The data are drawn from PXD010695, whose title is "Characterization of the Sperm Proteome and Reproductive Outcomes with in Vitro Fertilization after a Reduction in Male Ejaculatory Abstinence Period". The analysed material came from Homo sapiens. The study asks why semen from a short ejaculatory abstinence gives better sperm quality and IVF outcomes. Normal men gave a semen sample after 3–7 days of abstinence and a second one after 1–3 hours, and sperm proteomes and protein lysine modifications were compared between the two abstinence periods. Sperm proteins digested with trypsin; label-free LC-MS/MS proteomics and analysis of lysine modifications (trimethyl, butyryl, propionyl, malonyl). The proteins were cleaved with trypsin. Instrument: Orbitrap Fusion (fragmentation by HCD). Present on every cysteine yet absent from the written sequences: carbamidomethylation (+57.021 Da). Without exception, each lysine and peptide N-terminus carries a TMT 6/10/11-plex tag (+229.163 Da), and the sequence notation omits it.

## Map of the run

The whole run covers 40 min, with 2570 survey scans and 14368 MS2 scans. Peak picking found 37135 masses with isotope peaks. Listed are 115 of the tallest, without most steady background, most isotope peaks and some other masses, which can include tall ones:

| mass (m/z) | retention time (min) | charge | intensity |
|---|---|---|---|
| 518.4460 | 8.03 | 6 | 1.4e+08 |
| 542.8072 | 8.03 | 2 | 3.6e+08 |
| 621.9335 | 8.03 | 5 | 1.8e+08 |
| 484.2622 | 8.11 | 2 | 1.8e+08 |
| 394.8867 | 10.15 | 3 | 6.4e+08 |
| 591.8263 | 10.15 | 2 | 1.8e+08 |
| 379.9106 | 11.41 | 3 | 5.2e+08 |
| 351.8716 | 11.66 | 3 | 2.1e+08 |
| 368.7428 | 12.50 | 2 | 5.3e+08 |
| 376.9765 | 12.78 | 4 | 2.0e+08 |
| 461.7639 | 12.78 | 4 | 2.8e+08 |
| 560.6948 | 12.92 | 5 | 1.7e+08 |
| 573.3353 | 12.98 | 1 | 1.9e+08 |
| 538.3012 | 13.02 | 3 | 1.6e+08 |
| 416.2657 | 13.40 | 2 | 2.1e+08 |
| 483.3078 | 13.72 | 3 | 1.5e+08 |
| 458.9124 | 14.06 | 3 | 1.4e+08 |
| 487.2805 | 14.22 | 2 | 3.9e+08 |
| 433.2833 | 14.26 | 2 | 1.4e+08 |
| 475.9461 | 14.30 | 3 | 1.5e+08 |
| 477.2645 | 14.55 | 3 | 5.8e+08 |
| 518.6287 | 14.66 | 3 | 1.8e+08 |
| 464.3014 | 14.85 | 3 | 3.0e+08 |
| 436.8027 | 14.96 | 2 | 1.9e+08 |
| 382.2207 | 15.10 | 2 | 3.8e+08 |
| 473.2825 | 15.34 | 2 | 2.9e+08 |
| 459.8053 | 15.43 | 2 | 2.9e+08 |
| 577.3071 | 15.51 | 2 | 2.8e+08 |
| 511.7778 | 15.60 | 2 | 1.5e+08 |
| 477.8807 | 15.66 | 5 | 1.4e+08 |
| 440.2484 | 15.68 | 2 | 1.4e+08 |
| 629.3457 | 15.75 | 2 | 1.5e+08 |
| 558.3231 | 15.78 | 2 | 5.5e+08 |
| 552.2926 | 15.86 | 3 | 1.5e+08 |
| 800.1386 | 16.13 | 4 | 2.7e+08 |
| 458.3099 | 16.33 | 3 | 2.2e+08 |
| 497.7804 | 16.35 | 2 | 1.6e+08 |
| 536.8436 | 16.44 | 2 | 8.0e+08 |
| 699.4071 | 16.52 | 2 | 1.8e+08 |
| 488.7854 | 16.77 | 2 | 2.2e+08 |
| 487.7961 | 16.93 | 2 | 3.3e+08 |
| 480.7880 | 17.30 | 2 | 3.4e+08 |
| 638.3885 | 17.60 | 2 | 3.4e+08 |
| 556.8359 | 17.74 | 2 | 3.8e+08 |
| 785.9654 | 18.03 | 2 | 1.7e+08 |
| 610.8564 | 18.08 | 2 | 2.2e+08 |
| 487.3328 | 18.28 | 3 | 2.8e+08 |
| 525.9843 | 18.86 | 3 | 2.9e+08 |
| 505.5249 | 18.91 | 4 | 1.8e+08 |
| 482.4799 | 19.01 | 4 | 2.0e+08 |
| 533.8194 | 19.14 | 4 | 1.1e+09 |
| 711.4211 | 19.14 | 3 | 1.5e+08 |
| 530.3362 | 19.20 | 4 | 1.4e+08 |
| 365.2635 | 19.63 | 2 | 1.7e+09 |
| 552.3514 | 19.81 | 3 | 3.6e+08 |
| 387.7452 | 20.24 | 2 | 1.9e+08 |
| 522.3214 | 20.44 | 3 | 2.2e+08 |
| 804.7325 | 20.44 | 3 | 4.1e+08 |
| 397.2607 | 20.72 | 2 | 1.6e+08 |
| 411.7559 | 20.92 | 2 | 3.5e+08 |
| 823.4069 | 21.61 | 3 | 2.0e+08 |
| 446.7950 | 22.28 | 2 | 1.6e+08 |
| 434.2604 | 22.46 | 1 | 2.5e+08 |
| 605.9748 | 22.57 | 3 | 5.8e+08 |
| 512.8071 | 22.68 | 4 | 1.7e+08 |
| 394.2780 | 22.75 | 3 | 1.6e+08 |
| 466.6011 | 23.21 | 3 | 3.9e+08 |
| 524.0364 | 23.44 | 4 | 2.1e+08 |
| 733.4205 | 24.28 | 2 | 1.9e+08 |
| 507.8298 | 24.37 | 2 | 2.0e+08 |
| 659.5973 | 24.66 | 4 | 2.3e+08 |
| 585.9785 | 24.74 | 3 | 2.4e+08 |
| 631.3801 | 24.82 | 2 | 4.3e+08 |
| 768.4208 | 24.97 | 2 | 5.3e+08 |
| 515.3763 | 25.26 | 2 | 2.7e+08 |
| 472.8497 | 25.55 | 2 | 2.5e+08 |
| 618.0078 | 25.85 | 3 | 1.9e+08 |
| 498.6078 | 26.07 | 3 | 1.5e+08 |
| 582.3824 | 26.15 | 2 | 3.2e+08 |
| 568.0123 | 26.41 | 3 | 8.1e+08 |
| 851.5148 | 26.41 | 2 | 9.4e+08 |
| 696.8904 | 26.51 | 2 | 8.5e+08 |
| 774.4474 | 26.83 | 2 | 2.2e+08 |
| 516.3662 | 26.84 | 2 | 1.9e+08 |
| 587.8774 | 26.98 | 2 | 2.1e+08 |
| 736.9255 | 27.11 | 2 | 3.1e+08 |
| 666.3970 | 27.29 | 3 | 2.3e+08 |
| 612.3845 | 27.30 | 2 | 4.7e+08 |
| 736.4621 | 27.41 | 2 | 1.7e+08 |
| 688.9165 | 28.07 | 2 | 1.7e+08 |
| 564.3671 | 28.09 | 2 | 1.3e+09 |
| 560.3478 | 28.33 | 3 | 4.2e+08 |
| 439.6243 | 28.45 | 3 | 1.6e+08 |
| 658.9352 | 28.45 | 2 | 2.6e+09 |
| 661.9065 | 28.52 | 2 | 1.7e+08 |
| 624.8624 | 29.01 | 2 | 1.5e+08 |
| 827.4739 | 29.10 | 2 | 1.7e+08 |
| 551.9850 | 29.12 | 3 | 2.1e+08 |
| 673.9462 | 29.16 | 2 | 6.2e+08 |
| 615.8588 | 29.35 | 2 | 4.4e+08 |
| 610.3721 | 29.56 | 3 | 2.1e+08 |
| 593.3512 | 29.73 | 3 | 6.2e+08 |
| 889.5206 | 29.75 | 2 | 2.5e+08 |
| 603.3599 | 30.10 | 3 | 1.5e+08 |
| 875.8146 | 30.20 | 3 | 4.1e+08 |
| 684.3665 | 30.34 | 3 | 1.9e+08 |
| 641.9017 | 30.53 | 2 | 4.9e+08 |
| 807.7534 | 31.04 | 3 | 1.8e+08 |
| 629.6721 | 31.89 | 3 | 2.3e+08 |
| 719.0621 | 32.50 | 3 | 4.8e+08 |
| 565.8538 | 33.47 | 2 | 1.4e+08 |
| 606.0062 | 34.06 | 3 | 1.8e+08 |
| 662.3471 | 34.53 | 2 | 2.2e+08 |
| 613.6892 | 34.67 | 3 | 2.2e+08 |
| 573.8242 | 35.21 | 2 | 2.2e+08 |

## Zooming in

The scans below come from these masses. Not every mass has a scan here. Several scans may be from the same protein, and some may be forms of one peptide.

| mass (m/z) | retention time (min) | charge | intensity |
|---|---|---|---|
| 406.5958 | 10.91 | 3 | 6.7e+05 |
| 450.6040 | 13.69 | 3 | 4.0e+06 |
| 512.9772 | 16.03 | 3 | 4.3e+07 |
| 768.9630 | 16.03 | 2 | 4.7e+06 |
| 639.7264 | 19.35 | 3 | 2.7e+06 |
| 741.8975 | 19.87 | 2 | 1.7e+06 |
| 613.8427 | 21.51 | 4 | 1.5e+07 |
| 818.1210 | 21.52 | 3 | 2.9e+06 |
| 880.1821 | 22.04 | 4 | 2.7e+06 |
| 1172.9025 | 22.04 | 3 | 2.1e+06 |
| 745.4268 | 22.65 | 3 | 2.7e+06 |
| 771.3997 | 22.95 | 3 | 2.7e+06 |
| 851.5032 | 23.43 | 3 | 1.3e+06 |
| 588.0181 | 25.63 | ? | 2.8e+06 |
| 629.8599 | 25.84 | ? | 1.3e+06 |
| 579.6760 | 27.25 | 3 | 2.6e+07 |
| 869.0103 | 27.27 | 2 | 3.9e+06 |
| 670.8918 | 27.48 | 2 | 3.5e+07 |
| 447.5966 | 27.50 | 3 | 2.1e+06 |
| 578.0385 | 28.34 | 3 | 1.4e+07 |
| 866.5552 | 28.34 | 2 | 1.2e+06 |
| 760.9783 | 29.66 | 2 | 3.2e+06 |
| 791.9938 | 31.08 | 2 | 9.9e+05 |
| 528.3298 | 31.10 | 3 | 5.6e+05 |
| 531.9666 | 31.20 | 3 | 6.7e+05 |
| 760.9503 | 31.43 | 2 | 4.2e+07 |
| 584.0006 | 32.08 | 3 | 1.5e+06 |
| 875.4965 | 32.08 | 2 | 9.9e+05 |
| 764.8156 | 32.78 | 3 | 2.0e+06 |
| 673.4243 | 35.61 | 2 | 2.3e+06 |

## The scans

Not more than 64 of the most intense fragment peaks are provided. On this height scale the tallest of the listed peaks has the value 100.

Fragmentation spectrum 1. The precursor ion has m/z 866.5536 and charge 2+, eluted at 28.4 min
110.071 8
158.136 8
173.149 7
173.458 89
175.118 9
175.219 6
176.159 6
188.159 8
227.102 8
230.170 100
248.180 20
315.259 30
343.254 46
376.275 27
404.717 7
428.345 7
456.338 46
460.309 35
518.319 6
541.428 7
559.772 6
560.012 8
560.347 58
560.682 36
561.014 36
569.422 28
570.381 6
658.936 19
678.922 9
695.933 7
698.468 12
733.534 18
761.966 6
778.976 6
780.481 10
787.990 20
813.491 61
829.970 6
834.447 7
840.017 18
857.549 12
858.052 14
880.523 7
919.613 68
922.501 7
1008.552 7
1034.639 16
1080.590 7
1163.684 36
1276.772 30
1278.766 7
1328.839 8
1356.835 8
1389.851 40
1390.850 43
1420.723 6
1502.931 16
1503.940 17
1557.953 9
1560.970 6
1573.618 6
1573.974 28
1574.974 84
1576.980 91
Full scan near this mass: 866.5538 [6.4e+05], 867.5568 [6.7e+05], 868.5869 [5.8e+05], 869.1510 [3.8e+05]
Peak identities:
mz,ion
376.275,y(1) +K
733.534,y(2) +K
919.613,y(3) +W
1034.639,y(4) +D
1163.684,y(5) +E
1276.772,y(6) +I
1389.851,y(7) +L
343.254,b(1) +I
456.338,b(2) +L
569.422,b(3) +I
698.468,b(4) +E
813.491,b(5) +D
1356.835,b(7) +WK
678.922,b(7) 2+
315.259,a(1)
428.345,a(2)
541.428,a(3)
1328.839,a(7)
857.549,parent-H2O 2+
230.170,intact tag
858.052,parent-H2O 2+ iso1
1390.850,y(7) iso1
Peptide candidates:
#1 ILIEDWKK | 99%
From: Glucosidase 2 subunit beta (PRKCSH, P14314)

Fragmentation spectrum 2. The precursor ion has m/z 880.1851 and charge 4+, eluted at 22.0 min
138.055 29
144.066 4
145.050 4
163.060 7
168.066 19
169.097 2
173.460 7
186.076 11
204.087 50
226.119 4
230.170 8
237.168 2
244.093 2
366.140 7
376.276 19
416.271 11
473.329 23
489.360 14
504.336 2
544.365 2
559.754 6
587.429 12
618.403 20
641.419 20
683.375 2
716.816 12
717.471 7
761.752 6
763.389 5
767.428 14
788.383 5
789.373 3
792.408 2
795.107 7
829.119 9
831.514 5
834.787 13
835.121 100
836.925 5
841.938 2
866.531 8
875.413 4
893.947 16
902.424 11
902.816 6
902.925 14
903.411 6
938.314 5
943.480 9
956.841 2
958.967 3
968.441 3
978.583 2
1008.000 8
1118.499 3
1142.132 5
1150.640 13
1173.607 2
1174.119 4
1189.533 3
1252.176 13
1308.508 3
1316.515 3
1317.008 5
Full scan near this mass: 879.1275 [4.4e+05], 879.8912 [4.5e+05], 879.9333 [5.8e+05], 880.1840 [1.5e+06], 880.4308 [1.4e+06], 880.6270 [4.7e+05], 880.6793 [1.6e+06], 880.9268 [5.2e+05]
Peak identities:
mz,ion
376.276,y(1) +K
489.360,y(2) +I
618.403,y(3) +E
717.471,y(4) +V
831.514,y(5) +N
978.583,y(6) +F
587.429,b(1) +K
792.408,b(10) 2+
841.938,b(11) 2+ +V
138.055,HexNAc fragment oxonium
144.066,HexNAc fragment oxonium
168.066,HexNAc-2H2O oxonium
186.076,HexNAc-H2O oxonium
204.087,HexNAc oxonium
366.140,HexHexNAc oxonium
767.428,Y0 3+
835.121,Y1 3+
902.816,Y2 3+
1150.640,Y0 2+
1252.176,Y1 2+
230.170,intact tag
Peptide candidates:
#1 KPGYN[Glycan:HexNAc2Hex5]GSCFNVEIK isolated at M+1 | 90%
From: Hyaluronidase PH-20 (SPAM1, P38567)

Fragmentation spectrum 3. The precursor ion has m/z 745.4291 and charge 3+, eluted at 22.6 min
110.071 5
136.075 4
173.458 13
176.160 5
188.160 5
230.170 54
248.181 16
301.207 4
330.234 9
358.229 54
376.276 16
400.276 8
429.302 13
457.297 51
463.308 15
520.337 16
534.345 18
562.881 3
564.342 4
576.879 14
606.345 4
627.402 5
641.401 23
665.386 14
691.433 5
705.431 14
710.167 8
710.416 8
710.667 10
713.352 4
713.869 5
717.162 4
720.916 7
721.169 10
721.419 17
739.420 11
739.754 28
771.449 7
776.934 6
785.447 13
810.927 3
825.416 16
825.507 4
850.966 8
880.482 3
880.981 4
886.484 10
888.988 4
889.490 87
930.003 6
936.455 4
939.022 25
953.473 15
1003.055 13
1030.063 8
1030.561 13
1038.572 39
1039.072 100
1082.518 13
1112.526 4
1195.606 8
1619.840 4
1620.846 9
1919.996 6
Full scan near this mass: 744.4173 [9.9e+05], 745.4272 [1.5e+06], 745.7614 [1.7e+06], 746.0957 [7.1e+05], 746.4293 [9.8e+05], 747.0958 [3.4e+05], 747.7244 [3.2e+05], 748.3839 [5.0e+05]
Peak identities:
mz,ion
376.276,y(1) +K
463.308,y(2) +S
534.345,y(3) +A
665.386,y(4) +M
825.416,y(5) +C
953.473,y(6) +Q
1082.518,y(7) +E
1195.606,y(8) +L
776.934,y(9) 2+ +K
889.490,y(11) 2+ +PQ
939.022,y(12) 2+ +V
358.229,b(1) +Q
457.297,b(2) +V
520.337,b(5) 2+ +PQK
576.879,b(6) 2+ +L
641.401,b(7) 2+ +E
705.431,b(8) 2+ +Q
785.447,b(9) 2+ +C
850.966,b(10) 2+ +M
886.484,b(11) 2+ +A
930.003,b(12) 2+ +S
936.455,y(6)-NH3
880.482,y(11)-H2O 2+
880.981,y(11)-NH3 2+
330.234,a(1)
429.302,a(2)
739.420,parent-H2O 3+
739.754,parent-NH3 3+
825.507,internal-PQKLE
230.170,intact tag
Peptide candidates:
#1 QVPQKLEQCMASK | 99%
From: Exocyst complex component 4 (EXOC4, Q96A65)

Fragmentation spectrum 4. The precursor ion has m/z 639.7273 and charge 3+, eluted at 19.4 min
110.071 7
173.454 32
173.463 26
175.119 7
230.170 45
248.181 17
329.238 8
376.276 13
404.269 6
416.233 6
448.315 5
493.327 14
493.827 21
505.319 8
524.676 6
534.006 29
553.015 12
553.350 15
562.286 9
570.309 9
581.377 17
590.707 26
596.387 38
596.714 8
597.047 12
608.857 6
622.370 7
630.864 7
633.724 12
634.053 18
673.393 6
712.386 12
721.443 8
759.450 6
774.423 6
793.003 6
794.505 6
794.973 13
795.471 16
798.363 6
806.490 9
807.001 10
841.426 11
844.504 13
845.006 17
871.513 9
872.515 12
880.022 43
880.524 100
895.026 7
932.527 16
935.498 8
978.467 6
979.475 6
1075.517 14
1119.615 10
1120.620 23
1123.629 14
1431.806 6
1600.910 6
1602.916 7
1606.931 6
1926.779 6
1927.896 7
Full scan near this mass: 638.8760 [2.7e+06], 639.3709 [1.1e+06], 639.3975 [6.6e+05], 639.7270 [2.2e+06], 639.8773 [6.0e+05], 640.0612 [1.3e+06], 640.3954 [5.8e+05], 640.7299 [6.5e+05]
Peak identities:
mz,ion
932.527,y(6)
759.450,y(9) 2+ +IKD
794.973,y(10) 2+ +A
329.238,b(1) +V
493.327,b(5) 2+
633.724,parent-H2O 3+
634.053,parent-NH3 3+
230.170,intact tag
795.471,y(10) 2+ iso1
Peptide candidates:
#1 VAIKDKQEGIE | 90%
From: DNA-directed RNA polymerase II subunit RPB11-a (POLR2J, P52435)

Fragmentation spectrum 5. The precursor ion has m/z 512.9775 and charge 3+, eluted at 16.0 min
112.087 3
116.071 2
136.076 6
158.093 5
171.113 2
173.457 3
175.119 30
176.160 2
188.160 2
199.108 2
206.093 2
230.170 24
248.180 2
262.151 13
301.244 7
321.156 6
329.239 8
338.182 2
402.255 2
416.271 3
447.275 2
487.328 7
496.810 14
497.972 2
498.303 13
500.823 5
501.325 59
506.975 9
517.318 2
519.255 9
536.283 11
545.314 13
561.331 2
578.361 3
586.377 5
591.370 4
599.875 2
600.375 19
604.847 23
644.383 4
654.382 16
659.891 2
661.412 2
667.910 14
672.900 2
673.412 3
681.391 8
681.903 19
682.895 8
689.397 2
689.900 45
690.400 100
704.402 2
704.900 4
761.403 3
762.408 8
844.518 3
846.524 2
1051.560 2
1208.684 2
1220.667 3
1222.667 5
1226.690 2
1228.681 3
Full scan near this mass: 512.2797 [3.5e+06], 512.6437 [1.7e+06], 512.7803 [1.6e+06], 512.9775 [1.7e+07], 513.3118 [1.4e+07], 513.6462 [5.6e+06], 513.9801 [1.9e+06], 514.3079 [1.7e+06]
Peak identities:
mz,ion
175.119,y(1) +R
338.182,y(2) +Y
536.283,y(4) +PT
447.275,y(5) 2+ +K
496.810,y(6) 2+ +V
561.331,y(7) 2+ +E
1208.684,y(8) +S
604.847,y(8) 2+
329.239,b(1) +V
416.271,b(2) +S
545.314,b(3) +E
644.383,b(4) +V
501.325,b(5) 2+ +K
600.375,b(7) 2+ +PT
681.903,b(8) 2+ +Y
158.093,y(1)-NH3
321.156,y(2)-NH3
519.255,y(4)-NH3
591.370,b(7)-H2O 2+
672.900,b(8)-H2O 2+
301.244,a(1)
517.318,a(3)
506.975,parent-H2O 3+
171.113,internal-PT-CO
199.108,internal-PT
586.377,internal-EVK
673.412,internal-SEVK
112.087,imm R-NH3
136.076,imm Y
230.170,intact tag
Peptide candidates:
#1 VSEVKPTYR | 99%
From: Transcriptional activator protein Pur-alpha (PURA, Q00577)

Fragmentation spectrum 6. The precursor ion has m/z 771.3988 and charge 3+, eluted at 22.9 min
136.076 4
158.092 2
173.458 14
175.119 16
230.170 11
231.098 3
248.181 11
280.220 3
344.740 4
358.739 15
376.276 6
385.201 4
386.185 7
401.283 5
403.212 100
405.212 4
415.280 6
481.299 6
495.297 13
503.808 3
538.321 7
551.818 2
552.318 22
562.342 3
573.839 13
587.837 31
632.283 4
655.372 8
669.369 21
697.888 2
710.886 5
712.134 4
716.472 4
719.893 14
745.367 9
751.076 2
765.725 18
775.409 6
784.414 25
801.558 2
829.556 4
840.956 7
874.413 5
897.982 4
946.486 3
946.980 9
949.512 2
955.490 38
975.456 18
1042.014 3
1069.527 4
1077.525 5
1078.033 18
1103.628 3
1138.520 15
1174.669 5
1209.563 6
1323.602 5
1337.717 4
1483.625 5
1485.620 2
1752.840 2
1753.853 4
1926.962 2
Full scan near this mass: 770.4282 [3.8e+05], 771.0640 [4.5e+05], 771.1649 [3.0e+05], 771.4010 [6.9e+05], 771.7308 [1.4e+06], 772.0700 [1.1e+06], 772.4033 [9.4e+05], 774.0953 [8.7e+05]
Peak identities:
mz,ion
175.119,y(1) +R
403.212,y(3) +PM
632.283,y(5) +ND
745.367,y(6) +L
874.413,y(7) +E
975.456,y(8) +T
1138.520,y(9) +Y
1209.563,y(10) +A
1323.602,y(11) +N
1483.625,y(12) +C
716.472,b(2) +KE
358.739,b(2) 2+
829.556,b(3) +I
415.280,b(3) 2+
495.297,b(4) 2+ +C
1103.628,b(5) +N
552.318,b(5) 2+
1174.669,b(6) +A
587.837,b(6) 2+
669.369,b(7) 2+ +Y
719.893,b(8) 2+ +T
784.414,b(9) 2+ +E
840.956,b(10) 2+ +L
897.982,b(11) 2+ +N
955.490,b(12) 2+ +D
158.092,y(1)-NH3
385.201,y(3)-H2O
386.185,y(3)-NH3
710.886,b(8)-H2O 2+
775.409,b(9)-H2O 2+
946.486,b(12)-H2O 2+
946.980,b(12)-NH3 2+
801.558,a(3)
765.725,parent-NH3 3+
231.098,internal-TE
136.076,imm Y
230.170,intact tag
Peptide candidates:
#1 KEICNAYTELNDPMR | 99%
From: Lysine--tRNA ligase (KARS1, Q15046)

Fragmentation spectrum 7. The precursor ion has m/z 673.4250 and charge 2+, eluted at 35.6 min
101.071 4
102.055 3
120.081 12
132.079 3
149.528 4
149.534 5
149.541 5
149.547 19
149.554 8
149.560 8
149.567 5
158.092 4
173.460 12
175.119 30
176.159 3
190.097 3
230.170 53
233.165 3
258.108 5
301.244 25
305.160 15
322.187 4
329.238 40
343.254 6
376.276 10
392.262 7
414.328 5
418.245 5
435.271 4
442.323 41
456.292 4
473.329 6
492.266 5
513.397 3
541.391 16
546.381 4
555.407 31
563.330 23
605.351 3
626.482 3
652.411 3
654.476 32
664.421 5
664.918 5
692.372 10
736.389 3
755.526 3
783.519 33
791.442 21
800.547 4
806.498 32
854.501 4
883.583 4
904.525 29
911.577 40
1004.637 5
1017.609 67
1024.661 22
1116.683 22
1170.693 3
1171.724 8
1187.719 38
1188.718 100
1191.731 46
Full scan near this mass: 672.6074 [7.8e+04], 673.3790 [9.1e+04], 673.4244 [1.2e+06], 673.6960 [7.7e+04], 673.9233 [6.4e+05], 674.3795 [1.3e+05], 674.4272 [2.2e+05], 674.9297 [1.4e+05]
Peak identities:
mz,ion
175.119,y(1) +R
322.187,y(2) +F
435.271,y(3) +L
563.330,y(4) +Q
692.372,y(5) +E
791.442,y(6) +V
904.525,y(7) +L
1017.609,y(8) +L
329.238,b(1) +V
442.323,b(2) +L
555.407,b(3) +L
654.476,b(4) +V
783.519,b(5) +E
911.577,b(6) +Q
1024.661,b(7) +L
1171.724,b(8) +F
158.092,y(1)-NH3
305.160,y(2)-NH3
418.245,y(3)-NH3
301.244,a(1)
414.328,a(2)
626.482,a(4)
755.526,a(5)
883.583,a(6)
664.421,parent-H2O 2+
258.108,internal-EQ
101.071,imm Q
102.055,imm E
120.081,imm F
230.170,intact tag
664.918,parent-H2O 2+ iso1
Peptide candidates:
#1 VLLVEQLFR | 99%
From: Interferon-induced helicase C domain-containing protein 1 (IFIH1, Q9BYX4)
Probably co-isolated: LVVPYGLK/2 at m/z 673.94, with y(1) 376.276, b(3) 541.391, y(3) 546.381, y(5) 806.498, y(7) 1004.637

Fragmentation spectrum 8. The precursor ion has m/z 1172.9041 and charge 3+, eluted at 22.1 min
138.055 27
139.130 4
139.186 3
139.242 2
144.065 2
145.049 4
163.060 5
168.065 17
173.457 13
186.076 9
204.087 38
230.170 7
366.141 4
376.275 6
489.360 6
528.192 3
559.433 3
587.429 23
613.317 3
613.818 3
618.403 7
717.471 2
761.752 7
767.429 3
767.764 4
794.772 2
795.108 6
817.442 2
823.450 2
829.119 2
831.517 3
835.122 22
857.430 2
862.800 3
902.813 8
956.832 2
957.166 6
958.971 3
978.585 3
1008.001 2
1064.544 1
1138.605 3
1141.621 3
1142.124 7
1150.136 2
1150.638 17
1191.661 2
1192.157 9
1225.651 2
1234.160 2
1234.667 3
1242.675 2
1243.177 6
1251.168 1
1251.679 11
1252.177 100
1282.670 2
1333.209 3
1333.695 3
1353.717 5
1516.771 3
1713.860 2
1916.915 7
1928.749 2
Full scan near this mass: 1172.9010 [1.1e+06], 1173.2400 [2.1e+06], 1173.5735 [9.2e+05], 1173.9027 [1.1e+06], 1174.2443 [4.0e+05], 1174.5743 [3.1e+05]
Peak identities:
mz,ion
376.275,y(1) +K
489.360,y(2) +I
618.403,y(3) +E
717.471,y(4) +V
831.517,y(5) +N
978.585,y(6) +F
1138.605,y(7) +C
1225.651,y(8) +S
1282.670,y(9) +G
1713.860,y(13)
857.430,y(13) 2+
587.429,b(1) +K
559.433,a(1)
138.055,HexNAc fragment oxonium
144.065,HexNAc fragment oxonium
168.065,HexNAc-2H2O oxonium
186.076,HexNAc-H2O oxonium
204.087,HexNAc oxonium
366.141,HexHexNAc oxonium
528.192,Hex2HexNAc oxonium
767.429,Y0 3+
835.122,Y1 3+
902.813,Y2 3+
956.832,Y3 3+
1150.638,Y0 2+
1252.177,Y1 2+
1353.717,Y2 2+
230.170,intact tag
767.764,Y0 3+ iso1
957.166,Y3 3+ iso1
Peptide candidates:
#1 KPGYN[Glycan:HexNAc2Hex5]GSCFNVEIK | 90%
From: Hyaluronidase PH-20 (SPAM1, P38567)

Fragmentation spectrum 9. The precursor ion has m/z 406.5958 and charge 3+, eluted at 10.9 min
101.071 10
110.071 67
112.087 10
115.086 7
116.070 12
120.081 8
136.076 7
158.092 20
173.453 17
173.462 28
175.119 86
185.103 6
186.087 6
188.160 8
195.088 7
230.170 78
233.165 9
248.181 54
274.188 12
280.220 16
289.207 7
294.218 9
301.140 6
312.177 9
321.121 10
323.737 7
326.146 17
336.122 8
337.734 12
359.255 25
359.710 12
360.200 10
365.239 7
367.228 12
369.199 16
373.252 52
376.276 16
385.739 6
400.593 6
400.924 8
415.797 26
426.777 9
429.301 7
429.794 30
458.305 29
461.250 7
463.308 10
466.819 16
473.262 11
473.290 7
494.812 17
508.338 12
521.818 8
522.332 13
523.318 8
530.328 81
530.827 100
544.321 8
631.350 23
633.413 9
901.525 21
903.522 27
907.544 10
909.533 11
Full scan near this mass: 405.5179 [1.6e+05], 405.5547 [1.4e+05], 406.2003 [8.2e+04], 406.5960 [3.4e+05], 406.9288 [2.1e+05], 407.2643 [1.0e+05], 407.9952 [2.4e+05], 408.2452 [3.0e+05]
Peak identities:
mz,ion
175.119,y(1) +R
360.200,y(3) +GQ
544.321,y(5) +AI
631.350,y(6) +S
294.218,b(1) 2+ +K
337.734,b(2) 2+ +S
373.252,b(3) 2+ +A
429.794,b(4) 2+ +I
458.305,b(5) 2+ +G
522.332,b(6) 2+ +Q
158.092,y(1)-NH3
400.593,parent-H2O 3+
400.924,parent-NH3 3+
101.071,imm Q
112.087,imm R-NH3
230.170,intact tag
Peptide candidates:
#1 KSAIGQR | 99%
From: DNA-directed RNA polymerase II subunit RPB2 (POLR2B, P30876)

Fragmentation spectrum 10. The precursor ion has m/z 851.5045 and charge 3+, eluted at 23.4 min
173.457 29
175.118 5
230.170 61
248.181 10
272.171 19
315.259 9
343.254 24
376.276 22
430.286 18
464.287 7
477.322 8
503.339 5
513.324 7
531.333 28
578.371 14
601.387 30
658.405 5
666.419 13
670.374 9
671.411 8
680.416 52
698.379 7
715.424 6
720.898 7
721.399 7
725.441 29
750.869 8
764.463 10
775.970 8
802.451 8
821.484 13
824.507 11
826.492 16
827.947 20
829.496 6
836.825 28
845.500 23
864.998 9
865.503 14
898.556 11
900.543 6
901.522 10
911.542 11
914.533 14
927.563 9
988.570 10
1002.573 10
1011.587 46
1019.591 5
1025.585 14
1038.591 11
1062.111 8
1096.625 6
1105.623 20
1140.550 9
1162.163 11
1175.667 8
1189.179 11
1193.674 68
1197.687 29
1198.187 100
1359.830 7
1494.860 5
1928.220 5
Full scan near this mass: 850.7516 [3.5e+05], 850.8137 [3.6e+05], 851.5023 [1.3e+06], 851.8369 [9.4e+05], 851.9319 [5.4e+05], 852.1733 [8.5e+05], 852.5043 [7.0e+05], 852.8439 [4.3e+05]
Peak identities:
mz,ion
376.276,y(1) +K
477.322,y(2) +T
578.371,y(3) +T
725.441,y(4) +F
824.507,y(5) +V
911.542,y(6) +S
1025.585,y(7) +N
1096.625,y(8) +A
1193.674,y(9) +P
775.970,y(10) 2+ +K
826.492,y(11) 2+ +T
1011.587,y(15) 2+
1062.111,y(16) 2+ +T
1105.623,y(17) 2+ +S
343.254,b(1) +L
430.286,b(2) +S
531.333,b(3) +T
715.424,b(5) +PS
802.451,b(6) +S
901.522,b(7) +V
1002.573,b(8) +T
1359.830,b(9) +K
680.416,b(9) 2+
764.463,b(11) 2+ +PA
821.484,b(12) 2+ +N
864.998,b(13) 2+ +S
914.533,b(14) 2+ +V
1038.591,b(16) 2+ +FT
1175.667,y(9)-H2O
513.324,b(3)-H2O
671.411,b(9)-H2O 2+
315.259,a(1)
503.339,a(3)
845.500,parent-H2O 3+
829.496,internal-PSSVTK
230.170,intact tag
865.503,b(13) 2+ iso1
Peptide candidates:
#1 LSTPSSVTKPANSVFTTK | 99%
From: Zinc finger CCCH-type antiviral protein 1 (ZC3HAV1, Q7Z2W4)

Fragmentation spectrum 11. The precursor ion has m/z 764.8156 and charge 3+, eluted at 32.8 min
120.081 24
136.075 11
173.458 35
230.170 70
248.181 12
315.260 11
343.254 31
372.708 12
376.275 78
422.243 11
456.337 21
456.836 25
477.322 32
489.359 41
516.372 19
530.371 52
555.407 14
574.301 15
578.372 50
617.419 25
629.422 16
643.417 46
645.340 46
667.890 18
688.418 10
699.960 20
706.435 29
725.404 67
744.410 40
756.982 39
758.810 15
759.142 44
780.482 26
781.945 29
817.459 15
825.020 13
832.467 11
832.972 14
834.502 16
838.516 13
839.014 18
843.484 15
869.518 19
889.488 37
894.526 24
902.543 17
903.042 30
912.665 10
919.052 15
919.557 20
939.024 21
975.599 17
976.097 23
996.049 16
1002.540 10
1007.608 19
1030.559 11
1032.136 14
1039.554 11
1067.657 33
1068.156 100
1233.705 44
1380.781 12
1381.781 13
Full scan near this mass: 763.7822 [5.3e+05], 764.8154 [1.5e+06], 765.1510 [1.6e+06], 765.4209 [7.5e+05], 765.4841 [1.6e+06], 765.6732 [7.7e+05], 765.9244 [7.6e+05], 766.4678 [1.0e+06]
Peak identities:
mz,ion
376.275,y(1) +K
489.359,y(2) +L
617.419,y(3) +Q
780.482,y(4) +Y
894.526,y(5) +N
1007.608,y(6) +L
1233.705,y(8) +PE
1380.781,y(9) +F
869.518,y(10) 2+ +K
919.052,y(11) 2+ +V
975.599,y(12) 2+ +L
343.254,b(1) +L
456.337,b(2) +L
555.407,b(3) +V
912.665,b(4) +K
456.836,b(4) 2+
530.371,b(5) 2+ +F
643.417,b(7) 2+ +PE
699.960,b(8) 2+ +L
756.982,b(9) 2+ +N
838.516,b(10) 2+ +Y
902.543,b(11) 2+ +Q
315.260,a(1)
758.810,parent-H2O 3+
759.142,parent-NH3 3+
120.081,imm F
136.075,imm Y
230.170,intact tag
839.014,b(10) 2+ iso1
903.042,b(11) 2+ iso1
919.557,y(11) 2+ iso1
976.097,y(12) 2+ iso1
1381.781,y(9) iso1
Peptide candidates:
#1 LLVKFPELNYQLK | 99%
From: Signal transducer and activator of transcription 3 (STAT3, P40763)

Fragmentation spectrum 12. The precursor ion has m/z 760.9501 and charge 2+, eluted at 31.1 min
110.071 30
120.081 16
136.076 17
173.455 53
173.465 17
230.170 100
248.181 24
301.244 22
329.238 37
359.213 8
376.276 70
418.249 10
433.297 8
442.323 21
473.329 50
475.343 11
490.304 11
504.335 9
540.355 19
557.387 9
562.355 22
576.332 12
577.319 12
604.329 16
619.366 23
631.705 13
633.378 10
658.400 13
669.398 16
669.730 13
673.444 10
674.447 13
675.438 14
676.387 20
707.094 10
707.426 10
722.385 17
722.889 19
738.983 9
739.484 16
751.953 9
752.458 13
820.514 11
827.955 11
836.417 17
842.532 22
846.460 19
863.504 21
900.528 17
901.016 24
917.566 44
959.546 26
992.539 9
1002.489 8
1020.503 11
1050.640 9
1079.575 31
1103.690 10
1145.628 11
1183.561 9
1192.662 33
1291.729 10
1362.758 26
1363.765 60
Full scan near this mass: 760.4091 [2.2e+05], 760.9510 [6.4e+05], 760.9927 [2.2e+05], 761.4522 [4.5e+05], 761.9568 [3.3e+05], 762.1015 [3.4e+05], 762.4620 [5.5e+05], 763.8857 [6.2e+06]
Peak identities:
mz,ion
376.276,y(1) +K
562.355,y(2) +W
675.438,y(3) +L
863.504,y(5) +GM
992.539,y(6) +E
1079.575,y(7) +S
1192.662,y(8) +I
329.238,b(1) +V
442.323,b(2) +I
658.400,b(4) +SE
846.460,b(6) +GM
959.546,b(7) +L
1145.628,b(8) +W
301.244,a(1)
230.170,intact tag
Peptide candidates:
#1 VISEGMLWK | 99%
From: F-box/WD repeat-containing protein 11 (FBXW11, Q9UKB1)

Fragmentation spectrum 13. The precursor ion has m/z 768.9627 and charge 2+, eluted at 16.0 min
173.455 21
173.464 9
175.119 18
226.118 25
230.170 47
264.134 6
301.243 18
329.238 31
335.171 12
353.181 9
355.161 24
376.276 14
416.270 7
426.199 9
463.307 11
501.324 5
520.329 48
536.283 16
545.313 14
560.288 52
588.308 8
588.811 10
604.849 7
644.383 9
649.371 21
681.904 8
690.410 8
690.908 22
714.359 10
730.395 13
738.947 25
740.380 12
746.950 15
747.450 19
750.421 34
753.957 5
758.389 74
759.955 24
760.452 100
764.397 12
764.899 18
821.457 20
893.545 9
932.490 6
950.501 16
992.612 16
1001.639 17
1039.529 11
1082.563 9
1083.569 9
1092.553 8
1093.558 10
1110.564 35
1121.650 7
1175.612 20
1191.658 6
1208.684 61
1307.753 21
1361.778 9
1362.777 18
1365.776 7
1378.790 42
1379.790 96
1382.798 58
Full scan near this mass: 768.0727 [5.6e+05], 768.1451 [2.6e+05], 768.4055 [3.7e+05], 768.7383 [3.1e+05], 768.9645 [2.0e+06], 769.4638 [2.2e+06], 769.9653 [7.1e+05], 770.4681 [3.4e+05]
The same neutral mass as scan 5, in a different charge state and at about the same time. Recurring here: that scan's b(3), b(4), b(5) 2+, b(8) 2+, y(1), y(4), y(8) and y(8) 2+.
Peak identities:
mz,ion
175.119,y(1) +R
536.283,y(4) +PTY
893.545,y(5) +K
992.612,y(6) +V
1121.650,y(7) +E
1208.684,y(8) +S
604.849,y(8) 2+
329.238,b(1) +V
416.270,b(2) +S
545.313,b(3) +E
644.383,b(4) +V
1001.639,b(5) +K
501.324,b(5) 2+
681.904,b(8) 2+ +PTY
1191.658,y(8)-NH3
301.243,a(1)
759.955,parent-H2O 2+
760.452,parent-NH3 2+
230.170,intact tag
Peptide candidates:
#1 VSEVKPTYR | 99%
From: Transcriptional activator protein Pur-alpha (PURA, Q00577)

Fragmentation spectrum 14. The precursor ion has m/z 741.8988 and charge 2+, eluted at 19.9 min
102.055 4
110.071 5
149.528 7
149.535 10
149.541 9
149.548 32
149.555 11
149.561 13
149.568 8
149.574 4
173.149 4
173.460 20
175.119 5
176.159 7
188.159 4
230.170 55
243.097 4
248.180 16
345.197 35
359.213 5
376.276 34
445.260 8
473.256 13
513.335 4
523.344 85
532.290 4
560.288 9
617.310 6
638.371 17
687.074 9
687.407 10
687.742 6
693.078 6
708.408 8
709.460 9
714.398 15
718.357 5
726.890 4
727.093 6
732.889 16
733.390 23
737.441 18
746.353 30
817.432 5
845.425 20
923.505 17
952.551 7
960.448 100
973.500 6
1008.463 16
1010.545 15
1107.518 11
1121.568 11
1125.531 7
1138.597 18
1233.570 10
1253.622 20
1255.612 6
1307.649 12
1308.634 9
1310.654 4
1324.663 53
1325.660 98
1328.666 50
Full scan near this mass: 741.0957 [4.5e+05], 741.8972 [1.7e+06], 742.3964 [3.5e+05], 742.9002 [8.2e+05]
Peak identities:
mz,ion
376.276,y(1) +K
523.344,y(2) +F
638.371,y(3) +D
737.441,y(4) +V
923.505,y(6) +GE
1010.545,y(7) +S
1138.597,y(8) +Q
345.197,b(1) +D
473.256,b(2) +Q
560.288,b(3) +S
617.310,b(4) +G
746.353,b(5) +E
845.425,b(6) +V
960.448,b(7) +D
1107.518,b(8) +F
1121.568,y(8)-NH3
445.260,a(2)
532.290,a(3)
718.357,a(5)
732.889,parent-H2O 2+
733.390,parent-NH3 2+
102.055,imm E
230.170,intact tag
Peptide candidates:
#1 DQSGEVDFK | 99%
From: Phosphorylase b kinase regulatory subunit alpha, skeletal muscle isoform (PHKA1, P46020)

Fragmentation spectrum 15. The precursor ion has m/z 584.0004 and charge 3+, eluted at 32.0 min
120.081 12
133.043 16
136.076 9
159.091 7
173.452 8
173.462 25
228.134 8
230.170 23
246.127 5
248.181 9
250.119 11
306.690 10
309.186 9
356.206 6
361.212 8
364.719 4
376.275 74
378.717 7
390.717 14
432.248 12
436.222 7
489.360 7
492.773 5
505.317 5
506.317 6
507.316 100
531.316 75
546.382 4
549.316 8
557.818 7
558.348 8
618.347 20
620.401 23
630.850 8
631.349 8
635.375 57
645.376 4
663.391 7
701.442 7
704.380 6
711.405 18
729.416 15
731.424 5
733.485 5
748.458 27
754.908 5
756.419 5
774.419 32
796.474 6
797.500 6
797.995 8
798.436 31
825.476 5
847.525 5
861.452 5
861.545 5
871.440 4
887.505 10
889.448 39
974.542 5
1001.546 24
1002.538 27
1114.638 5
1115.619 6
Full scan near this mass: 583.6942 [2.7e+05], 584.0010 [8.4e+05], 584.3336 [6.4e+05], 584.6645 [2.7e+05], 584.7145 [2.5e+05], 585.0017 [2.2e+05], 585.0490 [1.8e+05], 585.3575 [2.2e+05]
Peak identities:
mz,ion
376.275,y(1) +K
507.316,y(2) +M
635.375,y(3) +Q
748.458,y(4) +L
861.545,y(5) +L
361.212,b(1) +M
432.248,b(2) +A
531.316,b(3) +V
729.416,b(5) +PT
889.448,b(6) +C
1002.538,b(7) +L
1115.619,b(8) +L
618.347,y(3)-NH3
711.405,b(5)-H2O
871.440,b(6)-H2O
861.452,a(6)
974.542,a(7)
133.043,imm C(cam)
230.170,intact tag
Peptide candidates:
#1 MAVPTCLLQMK | 99%
From: COMM domain-containing protein 9 (COMMD9, Q9P000)

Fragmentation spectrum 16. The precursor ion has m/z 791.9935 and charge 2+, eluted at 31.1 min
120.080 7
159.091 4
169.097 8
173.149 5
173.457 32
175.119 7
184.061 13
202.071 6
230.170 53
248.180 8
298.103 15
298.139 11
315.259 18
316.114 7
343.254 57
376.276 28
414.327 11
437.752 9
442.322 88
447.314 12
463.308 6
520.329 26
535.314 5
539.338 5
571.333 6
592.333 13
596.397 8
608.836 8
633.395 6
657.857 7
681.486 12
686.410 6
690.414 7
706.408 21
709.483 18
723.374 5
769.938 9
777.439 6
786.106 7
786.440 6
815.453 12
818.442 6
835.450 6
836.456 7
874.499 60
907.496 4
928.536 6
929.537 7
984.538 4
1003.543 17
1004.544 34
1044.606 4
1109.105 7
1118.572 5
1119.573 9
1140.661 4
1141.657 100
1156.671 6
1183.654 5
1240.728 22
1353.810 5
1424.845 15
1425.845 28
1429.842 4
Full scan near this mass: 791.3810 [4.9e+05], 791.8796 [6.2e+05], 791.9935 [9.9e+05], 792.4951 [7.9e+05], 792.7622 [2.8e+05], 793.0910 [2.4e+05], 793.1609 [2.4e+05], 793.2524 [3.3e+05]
Peak identities:
mz,ion
376.276,y(1) +K
447.314,y(2) +A
633.395,y(3) +W
690.414,y(4) +G
777.439,y(5) +S
874.499,y(6) +P
437.752,y(6) 2+
1044.606,y(8) +GL
1141.657,y(9) +P
571.333,y(9) 2+
1240.728,y(10) +V
343.254,b(1) +I
442.322,b(2) +V
596.397,b(4) +PG
709.483,b(5) +L
315.259,a(1)
414.327,a(2)
681.486,a(5)
159.091,imm W
230.170,intact tag
Peptide candidates:
#1 IVPGLPSGWAK | 99%
From: Ubiquitin carboxyl-terminal hydrolase 8 (USP8, P40818)

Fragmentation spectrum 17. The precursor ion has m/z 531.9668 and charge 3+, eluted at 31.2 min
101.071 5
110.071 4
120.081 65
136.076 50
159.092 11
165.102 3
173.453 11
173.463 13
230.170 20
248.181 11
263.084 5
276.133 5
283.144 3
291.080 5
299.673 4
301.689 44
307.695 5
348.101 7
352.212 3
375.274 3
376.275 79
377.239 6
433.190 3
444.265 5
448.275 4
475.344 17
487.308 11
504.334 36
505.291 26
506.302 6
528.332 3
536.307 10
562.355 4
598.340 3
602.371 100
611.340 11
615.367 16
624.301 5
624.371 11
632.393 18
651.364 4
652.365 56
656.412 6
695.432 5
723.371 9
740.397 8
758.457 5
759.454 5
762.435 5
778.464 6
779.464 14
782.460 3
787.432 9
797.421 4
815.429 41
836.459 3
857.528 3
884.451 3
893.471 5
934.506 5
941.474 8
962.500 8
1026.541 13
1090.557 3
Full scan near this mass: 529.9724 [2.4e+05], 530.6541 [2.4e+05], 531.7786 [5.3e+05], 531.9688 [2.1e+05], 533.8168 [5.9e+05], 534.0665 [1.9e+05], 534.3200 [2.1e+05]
Peak identities:
mz,ion
376.275,y(1) +K
504.334,y(2) +Q
632.393,y(3) +Q
779.464,y(4) +F
377.239,b(1) +F
652.365,b(3) +QF
815.429,b(4) +Y
962.500,b(5) +F
1090.557,b(6) +Q
487.308,y(2)-NH3
615.367,y(3)-NH3
762.435,y(4)-NH3
797.421,b(4)-H2O
624.371,a(3)
787.432,a(4)
934.506,a(5)
276.133,internal-QF
101.071,imm Q
120.081,imm F
136.076,imm Y
230.170,intact tag
Peptide candidates:
#1 FQFYFQQK | 99%
From: Choline/ethanolamine kinase (CHKB, Q9Y259)

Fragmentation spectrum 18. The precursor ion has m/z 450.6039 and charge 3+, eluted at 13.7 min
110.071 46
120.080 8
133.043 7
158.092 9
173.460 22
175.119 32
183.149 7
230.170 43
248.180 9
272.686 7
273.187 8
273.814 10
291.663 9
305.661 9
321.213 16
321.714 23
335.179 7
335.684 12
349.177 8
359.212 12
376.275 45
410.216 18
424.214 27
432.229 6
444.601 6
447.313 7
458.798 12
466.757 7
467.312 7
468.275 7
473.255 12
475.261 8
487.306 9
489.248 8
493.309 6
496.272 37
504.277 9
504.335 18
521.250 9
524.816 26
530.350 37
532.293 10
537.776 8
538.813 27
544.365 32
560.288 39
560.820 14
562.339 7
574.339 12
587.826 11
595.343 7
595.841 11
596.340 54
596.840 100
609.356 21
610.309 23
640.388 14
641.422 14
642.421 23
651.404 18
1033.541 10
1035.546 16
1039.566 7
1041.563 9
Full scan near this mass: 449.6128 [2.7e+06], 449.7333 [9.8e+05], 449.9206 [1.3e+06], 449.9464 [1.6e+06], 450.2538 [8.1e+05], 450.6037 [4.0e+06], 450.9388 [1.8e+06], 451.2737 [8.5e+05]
Peak identities:
mz,ion
175.119,y(1) +R
521.250,y(4) +SCV
504.277,y(6) 2+ +KE
458.798,b(4) 2+
538.813,b(5) 2+ +C
158.092,y(1)-NH3
444.601,parent-H2O 3+
133.043,imm C(cam)
230.170,intact tag
Peptide candidates:
#1 LKESCVR | 80%
From: Sorting nexin-12 (SNX12, Q9UMY4), if the peptide is right

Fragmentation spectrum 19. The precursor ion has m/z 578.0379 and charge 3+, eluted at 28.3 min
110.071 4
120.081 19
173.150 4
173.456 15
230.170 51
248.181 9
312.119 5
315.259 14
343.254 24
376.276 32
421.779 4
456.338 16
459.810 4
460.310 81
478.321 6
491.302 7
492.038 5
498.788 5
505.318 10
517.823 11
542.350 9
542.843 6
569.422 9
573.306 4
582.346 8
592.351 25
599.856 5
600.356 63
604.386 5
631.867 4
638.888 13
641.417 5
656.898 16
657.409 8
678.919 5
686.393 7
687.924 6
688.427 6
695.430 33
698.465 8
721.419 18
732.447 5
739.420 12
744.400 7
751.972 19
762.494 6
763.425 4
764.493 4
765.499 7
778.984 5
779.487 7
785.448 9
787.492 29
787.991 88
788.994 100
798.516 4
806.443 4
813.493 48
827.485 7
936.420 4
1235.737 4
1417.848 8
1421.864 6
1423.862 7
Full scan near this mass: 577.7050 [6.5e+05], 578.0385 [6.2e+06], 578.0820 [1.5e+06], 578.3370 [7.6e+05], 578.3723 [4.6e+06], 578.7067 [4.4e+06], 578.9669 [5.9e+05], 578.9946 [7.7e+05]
Same neutral mass as scan 1, at another charge and at about the same time. The peaks in common include scan 1's b(1), b(2), b(3), b(4), b(5), b(7) 2+ and y(1).
Peak identities:
mz,ion
376.276,y(1) +K
460.310,y(3) 2+ +WK
517.823,y(4) 2+ +D
582.346,y(5) 2+ +E
638.888,y(6) 2+ +I
695.430,y(7) 2+ +L
343.254,b(1) +I
456.338,b(2) +L
569.422,b(3) +I
698.465,b(4) +E
813.493,b(5) +D
678.919,b(7) 2+ +WK
315.259,a(1)
230.170,intact tag
Peptide candidates:
#1 ILIEDWKK | 99%
From: Glucosidase 2 subunit beta (PRKCSH, P14314)

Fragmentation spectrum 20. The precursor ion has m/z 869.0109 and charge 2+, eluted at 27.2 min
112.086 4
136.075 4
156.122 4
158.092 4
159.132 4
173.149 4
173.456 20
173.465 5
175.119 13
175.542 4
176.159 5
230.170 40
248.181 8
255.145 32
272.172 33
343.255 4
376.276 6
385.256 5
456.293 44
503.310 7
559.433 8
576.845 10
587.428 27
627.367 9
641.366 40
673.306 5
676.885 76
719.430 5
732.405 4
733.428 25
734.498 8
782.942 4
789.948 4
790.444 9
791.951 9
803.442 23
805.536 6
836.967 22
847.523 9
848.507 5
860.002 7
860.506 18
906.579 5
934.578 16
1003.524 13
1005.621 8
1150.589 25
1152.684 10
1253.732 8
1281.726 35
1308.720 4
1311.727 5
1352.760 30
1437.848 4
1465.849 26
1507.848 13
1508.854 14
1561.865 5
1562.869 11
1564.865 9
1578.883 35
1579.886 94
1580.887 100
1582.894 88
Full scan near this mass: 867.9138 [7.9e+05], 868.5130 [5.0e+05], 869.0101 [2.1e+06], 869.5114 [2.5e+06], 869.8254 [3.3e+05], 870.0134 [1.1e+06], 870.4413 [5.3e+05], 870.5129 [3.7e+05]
Peak identities:
mz,ion
175.119,y(1) +R
272.172,y(2) +P
385.256,y(3) +I
456.293,y(4) +A
732.405,y(6) +FE
803.442,y(7) +A
1003.524,y(9) +AE
1150.589,y(10) +F
587.428,b(1) +K
734.498,b(2) +F
805.536,b(3) +A
934.578,b(4) +E
1005.621,b(5) +A
503.310,b(5) 2+
1152.684,b(6) +F
576.845,b(6) 2+
1281.726,b(7) +E
641.366,b(7) 2+
1352.760,b(8) +A
676.885,b(8) 2+
1465.849,b(9) +I
733.428,b(9) 2+
158.092,y(1)-NH3
255.145,y(2)-NH3
559.433,a(1)
906.579,a(4)
1253.732,a(7)
1437.848,a(9)
860.002,parent-H2O 2+
112.086,imm R-NH3
230.170,intact tag
Peptide candidates:
#1 KFAEAFEAIPR | 99%
From: T-complex protein 1 subunit theta (CCT8, P50990)

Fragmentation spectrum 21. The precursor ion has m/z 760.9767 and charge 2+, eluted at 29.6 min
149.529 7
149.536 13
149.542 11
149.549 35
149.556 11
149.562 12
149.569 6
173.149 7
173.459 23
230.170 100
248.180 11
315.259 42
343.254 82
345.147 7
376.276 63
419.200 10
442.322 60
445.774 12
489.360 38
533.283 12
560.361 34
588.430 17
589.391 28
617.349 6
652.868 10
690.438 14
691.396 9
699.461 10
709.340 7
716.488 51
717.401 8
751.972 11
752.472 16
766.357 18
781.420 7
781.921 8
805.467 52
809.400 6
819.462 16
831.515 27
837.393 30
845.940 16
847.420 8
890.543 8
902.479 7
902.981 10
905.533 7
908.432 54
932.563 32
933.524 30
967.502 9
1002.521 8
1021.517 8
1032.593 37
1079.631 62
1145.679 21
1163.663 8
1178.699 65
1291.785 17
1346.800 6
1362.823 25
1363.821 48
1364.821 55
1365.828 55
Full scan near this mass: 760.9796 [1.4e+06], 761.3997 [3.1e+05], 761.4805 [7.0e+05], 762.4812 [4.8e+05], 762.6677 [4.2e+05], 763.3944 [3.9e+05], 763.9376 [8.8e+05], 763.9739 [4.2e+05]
Peak identities:
mz,ion
376.276,y(1) +K
489.360,y(2) +L
588.430,y(3) +V
716.488,y(4) +Q
831.515,y(5) +D
932.563,y(6) +T
1079.631,y(7) +F
1178.699,y(8) +V
343.254,b(1) +I
442.322,b(2) +V
589.391,b(3) +F
690.438,b(4) +T
805.467,b(5) +D
933.524,b(6) +Q
1032.593,b(7) +V
1145.679,b(8) +L
699.461,y(4)-NH3
315.259,a(1)
905.533,a(6)
751.972,parent-H2O 2+
230.170,intact tag
752.472,parent-H2O 2+ iso1
Peptide candidates:
#1 IVFTDQVLK | 99%
From: Hyaluronidase PH-20 (SPAM1, P38567)

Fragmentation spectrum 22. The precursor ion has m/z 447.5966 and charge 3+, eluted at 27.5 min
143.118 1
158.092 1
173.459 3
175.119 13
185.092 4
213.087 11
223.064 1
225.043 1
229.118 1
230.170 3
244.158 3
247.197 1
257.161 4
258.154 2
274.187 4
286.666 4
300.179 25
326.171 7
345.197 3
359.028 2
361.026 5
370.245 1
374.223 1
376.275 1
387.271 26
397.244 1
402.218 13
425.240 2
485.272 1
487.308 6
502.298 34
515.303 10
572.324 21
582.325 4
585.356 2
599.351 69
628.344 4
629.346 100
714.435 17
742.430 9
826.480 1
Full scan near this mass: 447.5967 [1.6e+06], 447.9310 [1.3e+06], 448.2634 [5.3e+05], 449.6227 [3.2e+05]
Peak identities:
mz,ion
175.119,y(1) +R
274.187,y(2) +V
387.271,y(3) +I
502.298,y(4) +D
599.351,y(5) +P
300.179,y(5) 2+
826.480,y(8) +GGL
345.197,b(1) +D
402.218,b(2) +G
515.303,b(3) +L
572.324,b(4) +G
629.346,b(5) +G
742.430,b(6) +L
158.092,y(1)-NH3
257.161,y(2)-NH3
370.245,y(3)-NH3
485.272,y(4)-NH3
582.325,y(5)-NH3
374.223,a(2)
487.308,a(3)
714.435,a(6)
185.092,internal-PD-CO
213.087,internal-PD
229.118,internal-DI
326.171,internal-LPD
425.240,internal-PDIV
230.170,intact tag
Peptide candidates:
#1 DGLGGLPDIVR | 99%
From: Ubiquitin carboxyl-terminal hydrolase 5 (USP5, P45974)

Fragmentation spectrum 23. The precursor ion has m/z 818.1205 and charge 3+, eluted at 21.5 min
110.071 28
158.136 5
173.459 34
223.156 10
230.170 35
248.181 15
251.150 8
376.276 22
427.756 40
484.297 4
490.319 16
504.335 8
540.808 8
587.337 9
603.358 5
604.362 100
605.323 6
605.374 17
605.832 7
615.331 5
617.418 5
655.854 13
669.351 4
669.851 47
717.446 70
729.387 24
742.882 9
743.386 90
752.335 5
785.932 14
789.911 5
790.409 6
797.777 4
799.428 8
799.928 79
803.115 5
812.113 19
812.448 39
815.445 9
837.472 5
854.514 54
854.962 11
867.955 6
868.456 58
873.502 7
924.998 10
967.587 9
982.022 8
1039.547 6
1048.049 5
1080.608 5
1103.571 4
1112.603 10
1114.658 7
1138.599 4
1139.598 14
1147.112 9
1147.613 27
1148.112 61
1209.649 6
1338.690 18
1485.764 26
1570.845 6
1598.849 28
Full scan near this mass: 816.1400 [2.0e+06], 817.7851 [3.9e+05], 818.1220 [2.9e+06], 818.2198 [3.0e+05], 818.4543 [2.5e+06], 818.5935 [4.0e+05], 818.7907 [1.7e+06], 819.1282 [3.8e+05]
Peak identities:
mz,ion
376.276,y(1) +K
490.319,y(2) +N
604.362,y(3) +N
717.446,y(4) +I
427.756,y(5) 2+ +H
967.587,y(6) +I
484.297,y(6) 2+
1114.658,y(7) +F
1080.608,b(5)
540.808,b(5) 2+
1209.649,b(6) +E
1338.690,b(7) +E
669.851,b(7) 2+
1485.764,b(8) +F
743.386,b(8) 2+
1598.849,b(9) +I
799.928,b(9) 2+
868.456,b(10) 2+ +H
924.998,b(11) 2+ +I
982.022,b(12) 2+ +N
587.337,y(3)-NH3
837.472,y(5)-NH3
742.882,y(10)-NH3 2+
1570.845,a(9)
812.113,parent-H2O 3+
812.448,parent-NH3 3+
223.156,internal-IH-CO
251.150,internal-IH
110.071,imm H
230.170,intact tag
Peptide candidates:
#1 NYKSEEEFIHINNK | 99%
From: Lysine--tRNA ligase (KARS1, Q15046)

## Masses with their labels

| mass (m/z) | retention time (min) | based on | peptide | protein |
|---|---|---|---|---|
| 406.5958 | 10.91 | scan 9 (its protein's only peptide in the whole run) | KSAIGQR | POLR2B (rests on one peptide) |
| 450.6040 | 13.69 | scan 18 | LKESCVR (uncertain) | SNX12, if the peptide is right |
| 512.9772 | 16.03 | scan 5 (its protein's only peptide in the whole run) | VSEVKPTYR | PURA (rests on one peptide) |
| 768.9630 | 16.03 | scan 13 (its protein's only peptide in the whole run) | VSEVKPTYR | PURA (rests on one peptide) |
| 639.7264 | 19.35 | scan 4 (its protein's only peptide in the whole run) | VAIKDKQEGIE | POLR2J (rests on one peptide) |
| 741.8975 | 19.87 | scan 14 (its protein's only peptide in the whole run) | DQSGEVDFK | PHKA1 (rests on one peptide) |
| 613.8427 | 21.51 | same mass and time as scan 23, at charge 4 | NYKSEEEFIHINNK | KARS1 |
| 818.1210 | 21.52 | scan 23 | NYKSEEEFIHINNK | KARS1 |
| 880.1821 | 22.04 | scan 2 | KPGYN[Glycan:HexNAc2Hex5]GSCFNVEIK isolated at M+1 | SPAM1 |
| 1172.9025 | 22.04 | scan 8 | KPGYN[Glycan:HexNAc2Hex5]GSCFNVEIK | SPAM1 |
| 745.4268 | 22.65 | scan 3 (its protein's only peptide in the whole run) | QVPQKLEQCMASK | EXOC4 (rests on one peptide) |
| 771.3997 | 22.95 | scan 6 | KEICNAYTELNDPMR | KARS1 |
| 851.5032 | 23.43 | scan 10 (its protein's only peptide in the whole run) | LSTPSSVTKPANSVFTTK | ZC3HAV1 (rests on one peptide) |
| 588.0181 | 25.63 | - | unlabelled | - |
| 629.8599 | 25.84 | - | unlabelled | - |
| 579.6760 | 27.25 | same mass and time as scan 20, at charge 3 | KFAEAFEAIPR | CCT8 |
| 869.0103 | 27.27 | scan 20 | KFAEAFEAIPR | CCT8 |
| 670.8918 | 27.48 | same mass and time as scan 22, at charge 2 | DGLGGLPDIVR | USP5 |
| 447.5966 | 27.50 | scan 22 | DGLGGLPDIVR | USP5 |
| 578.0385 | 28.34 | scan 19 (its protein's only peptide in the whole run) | ILIEDWKK | PRKCSH (rests on one peptide) |
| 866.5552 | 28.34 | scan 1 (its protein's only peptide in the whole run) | ILIEDWKK | PRKCSH (rests on one peptide) |
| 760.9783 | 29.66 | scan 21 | IVFTDQVLK | SPAM1 |
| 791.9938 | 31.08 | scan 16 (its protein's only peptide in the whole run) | IVPGLPSGWAK | USP8 (rests on one peptide) |
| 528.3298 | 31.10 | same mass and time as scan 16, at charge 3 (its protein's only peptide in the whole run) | IVPGLPSGWAK | USP8 (rests on one peptide) |
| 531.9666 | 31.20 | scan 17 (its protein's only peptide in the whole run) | FQFYFQQK | CHKB (rests on one peptide) |
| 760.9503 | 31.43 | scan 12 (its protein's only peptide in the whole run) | VISEGMLWK | FBXW11 (rests on one peptide) |
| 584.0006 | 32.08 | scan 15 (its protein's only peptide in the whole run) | MAVPTCLLQMK | COMMD9 (rests on one peptide) |
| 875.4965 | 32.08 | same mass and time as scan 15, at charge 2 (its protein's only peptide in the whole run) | MAVPTCLLQMK | COMMD9 (rests on one peptide) |
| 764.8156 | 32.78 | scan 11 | LLVKFPELNYQLK | STAT3 |
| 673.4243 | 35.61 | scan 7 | VLLVEQLFR | IFIH1 |

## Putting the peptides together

- Scans 2, 8 and 21: 2 peptides of Hyaluronidase PH-20 (SPAM1, P38567). These scans cover residues 231-244 and 306-314 of its 509 residues.
- Scans 6 and 23: 2 peptides of Lysine--tRNA ligase (KARS1, Q15046). These scans cover residues 162-175 and 493-507 of its 597 residues.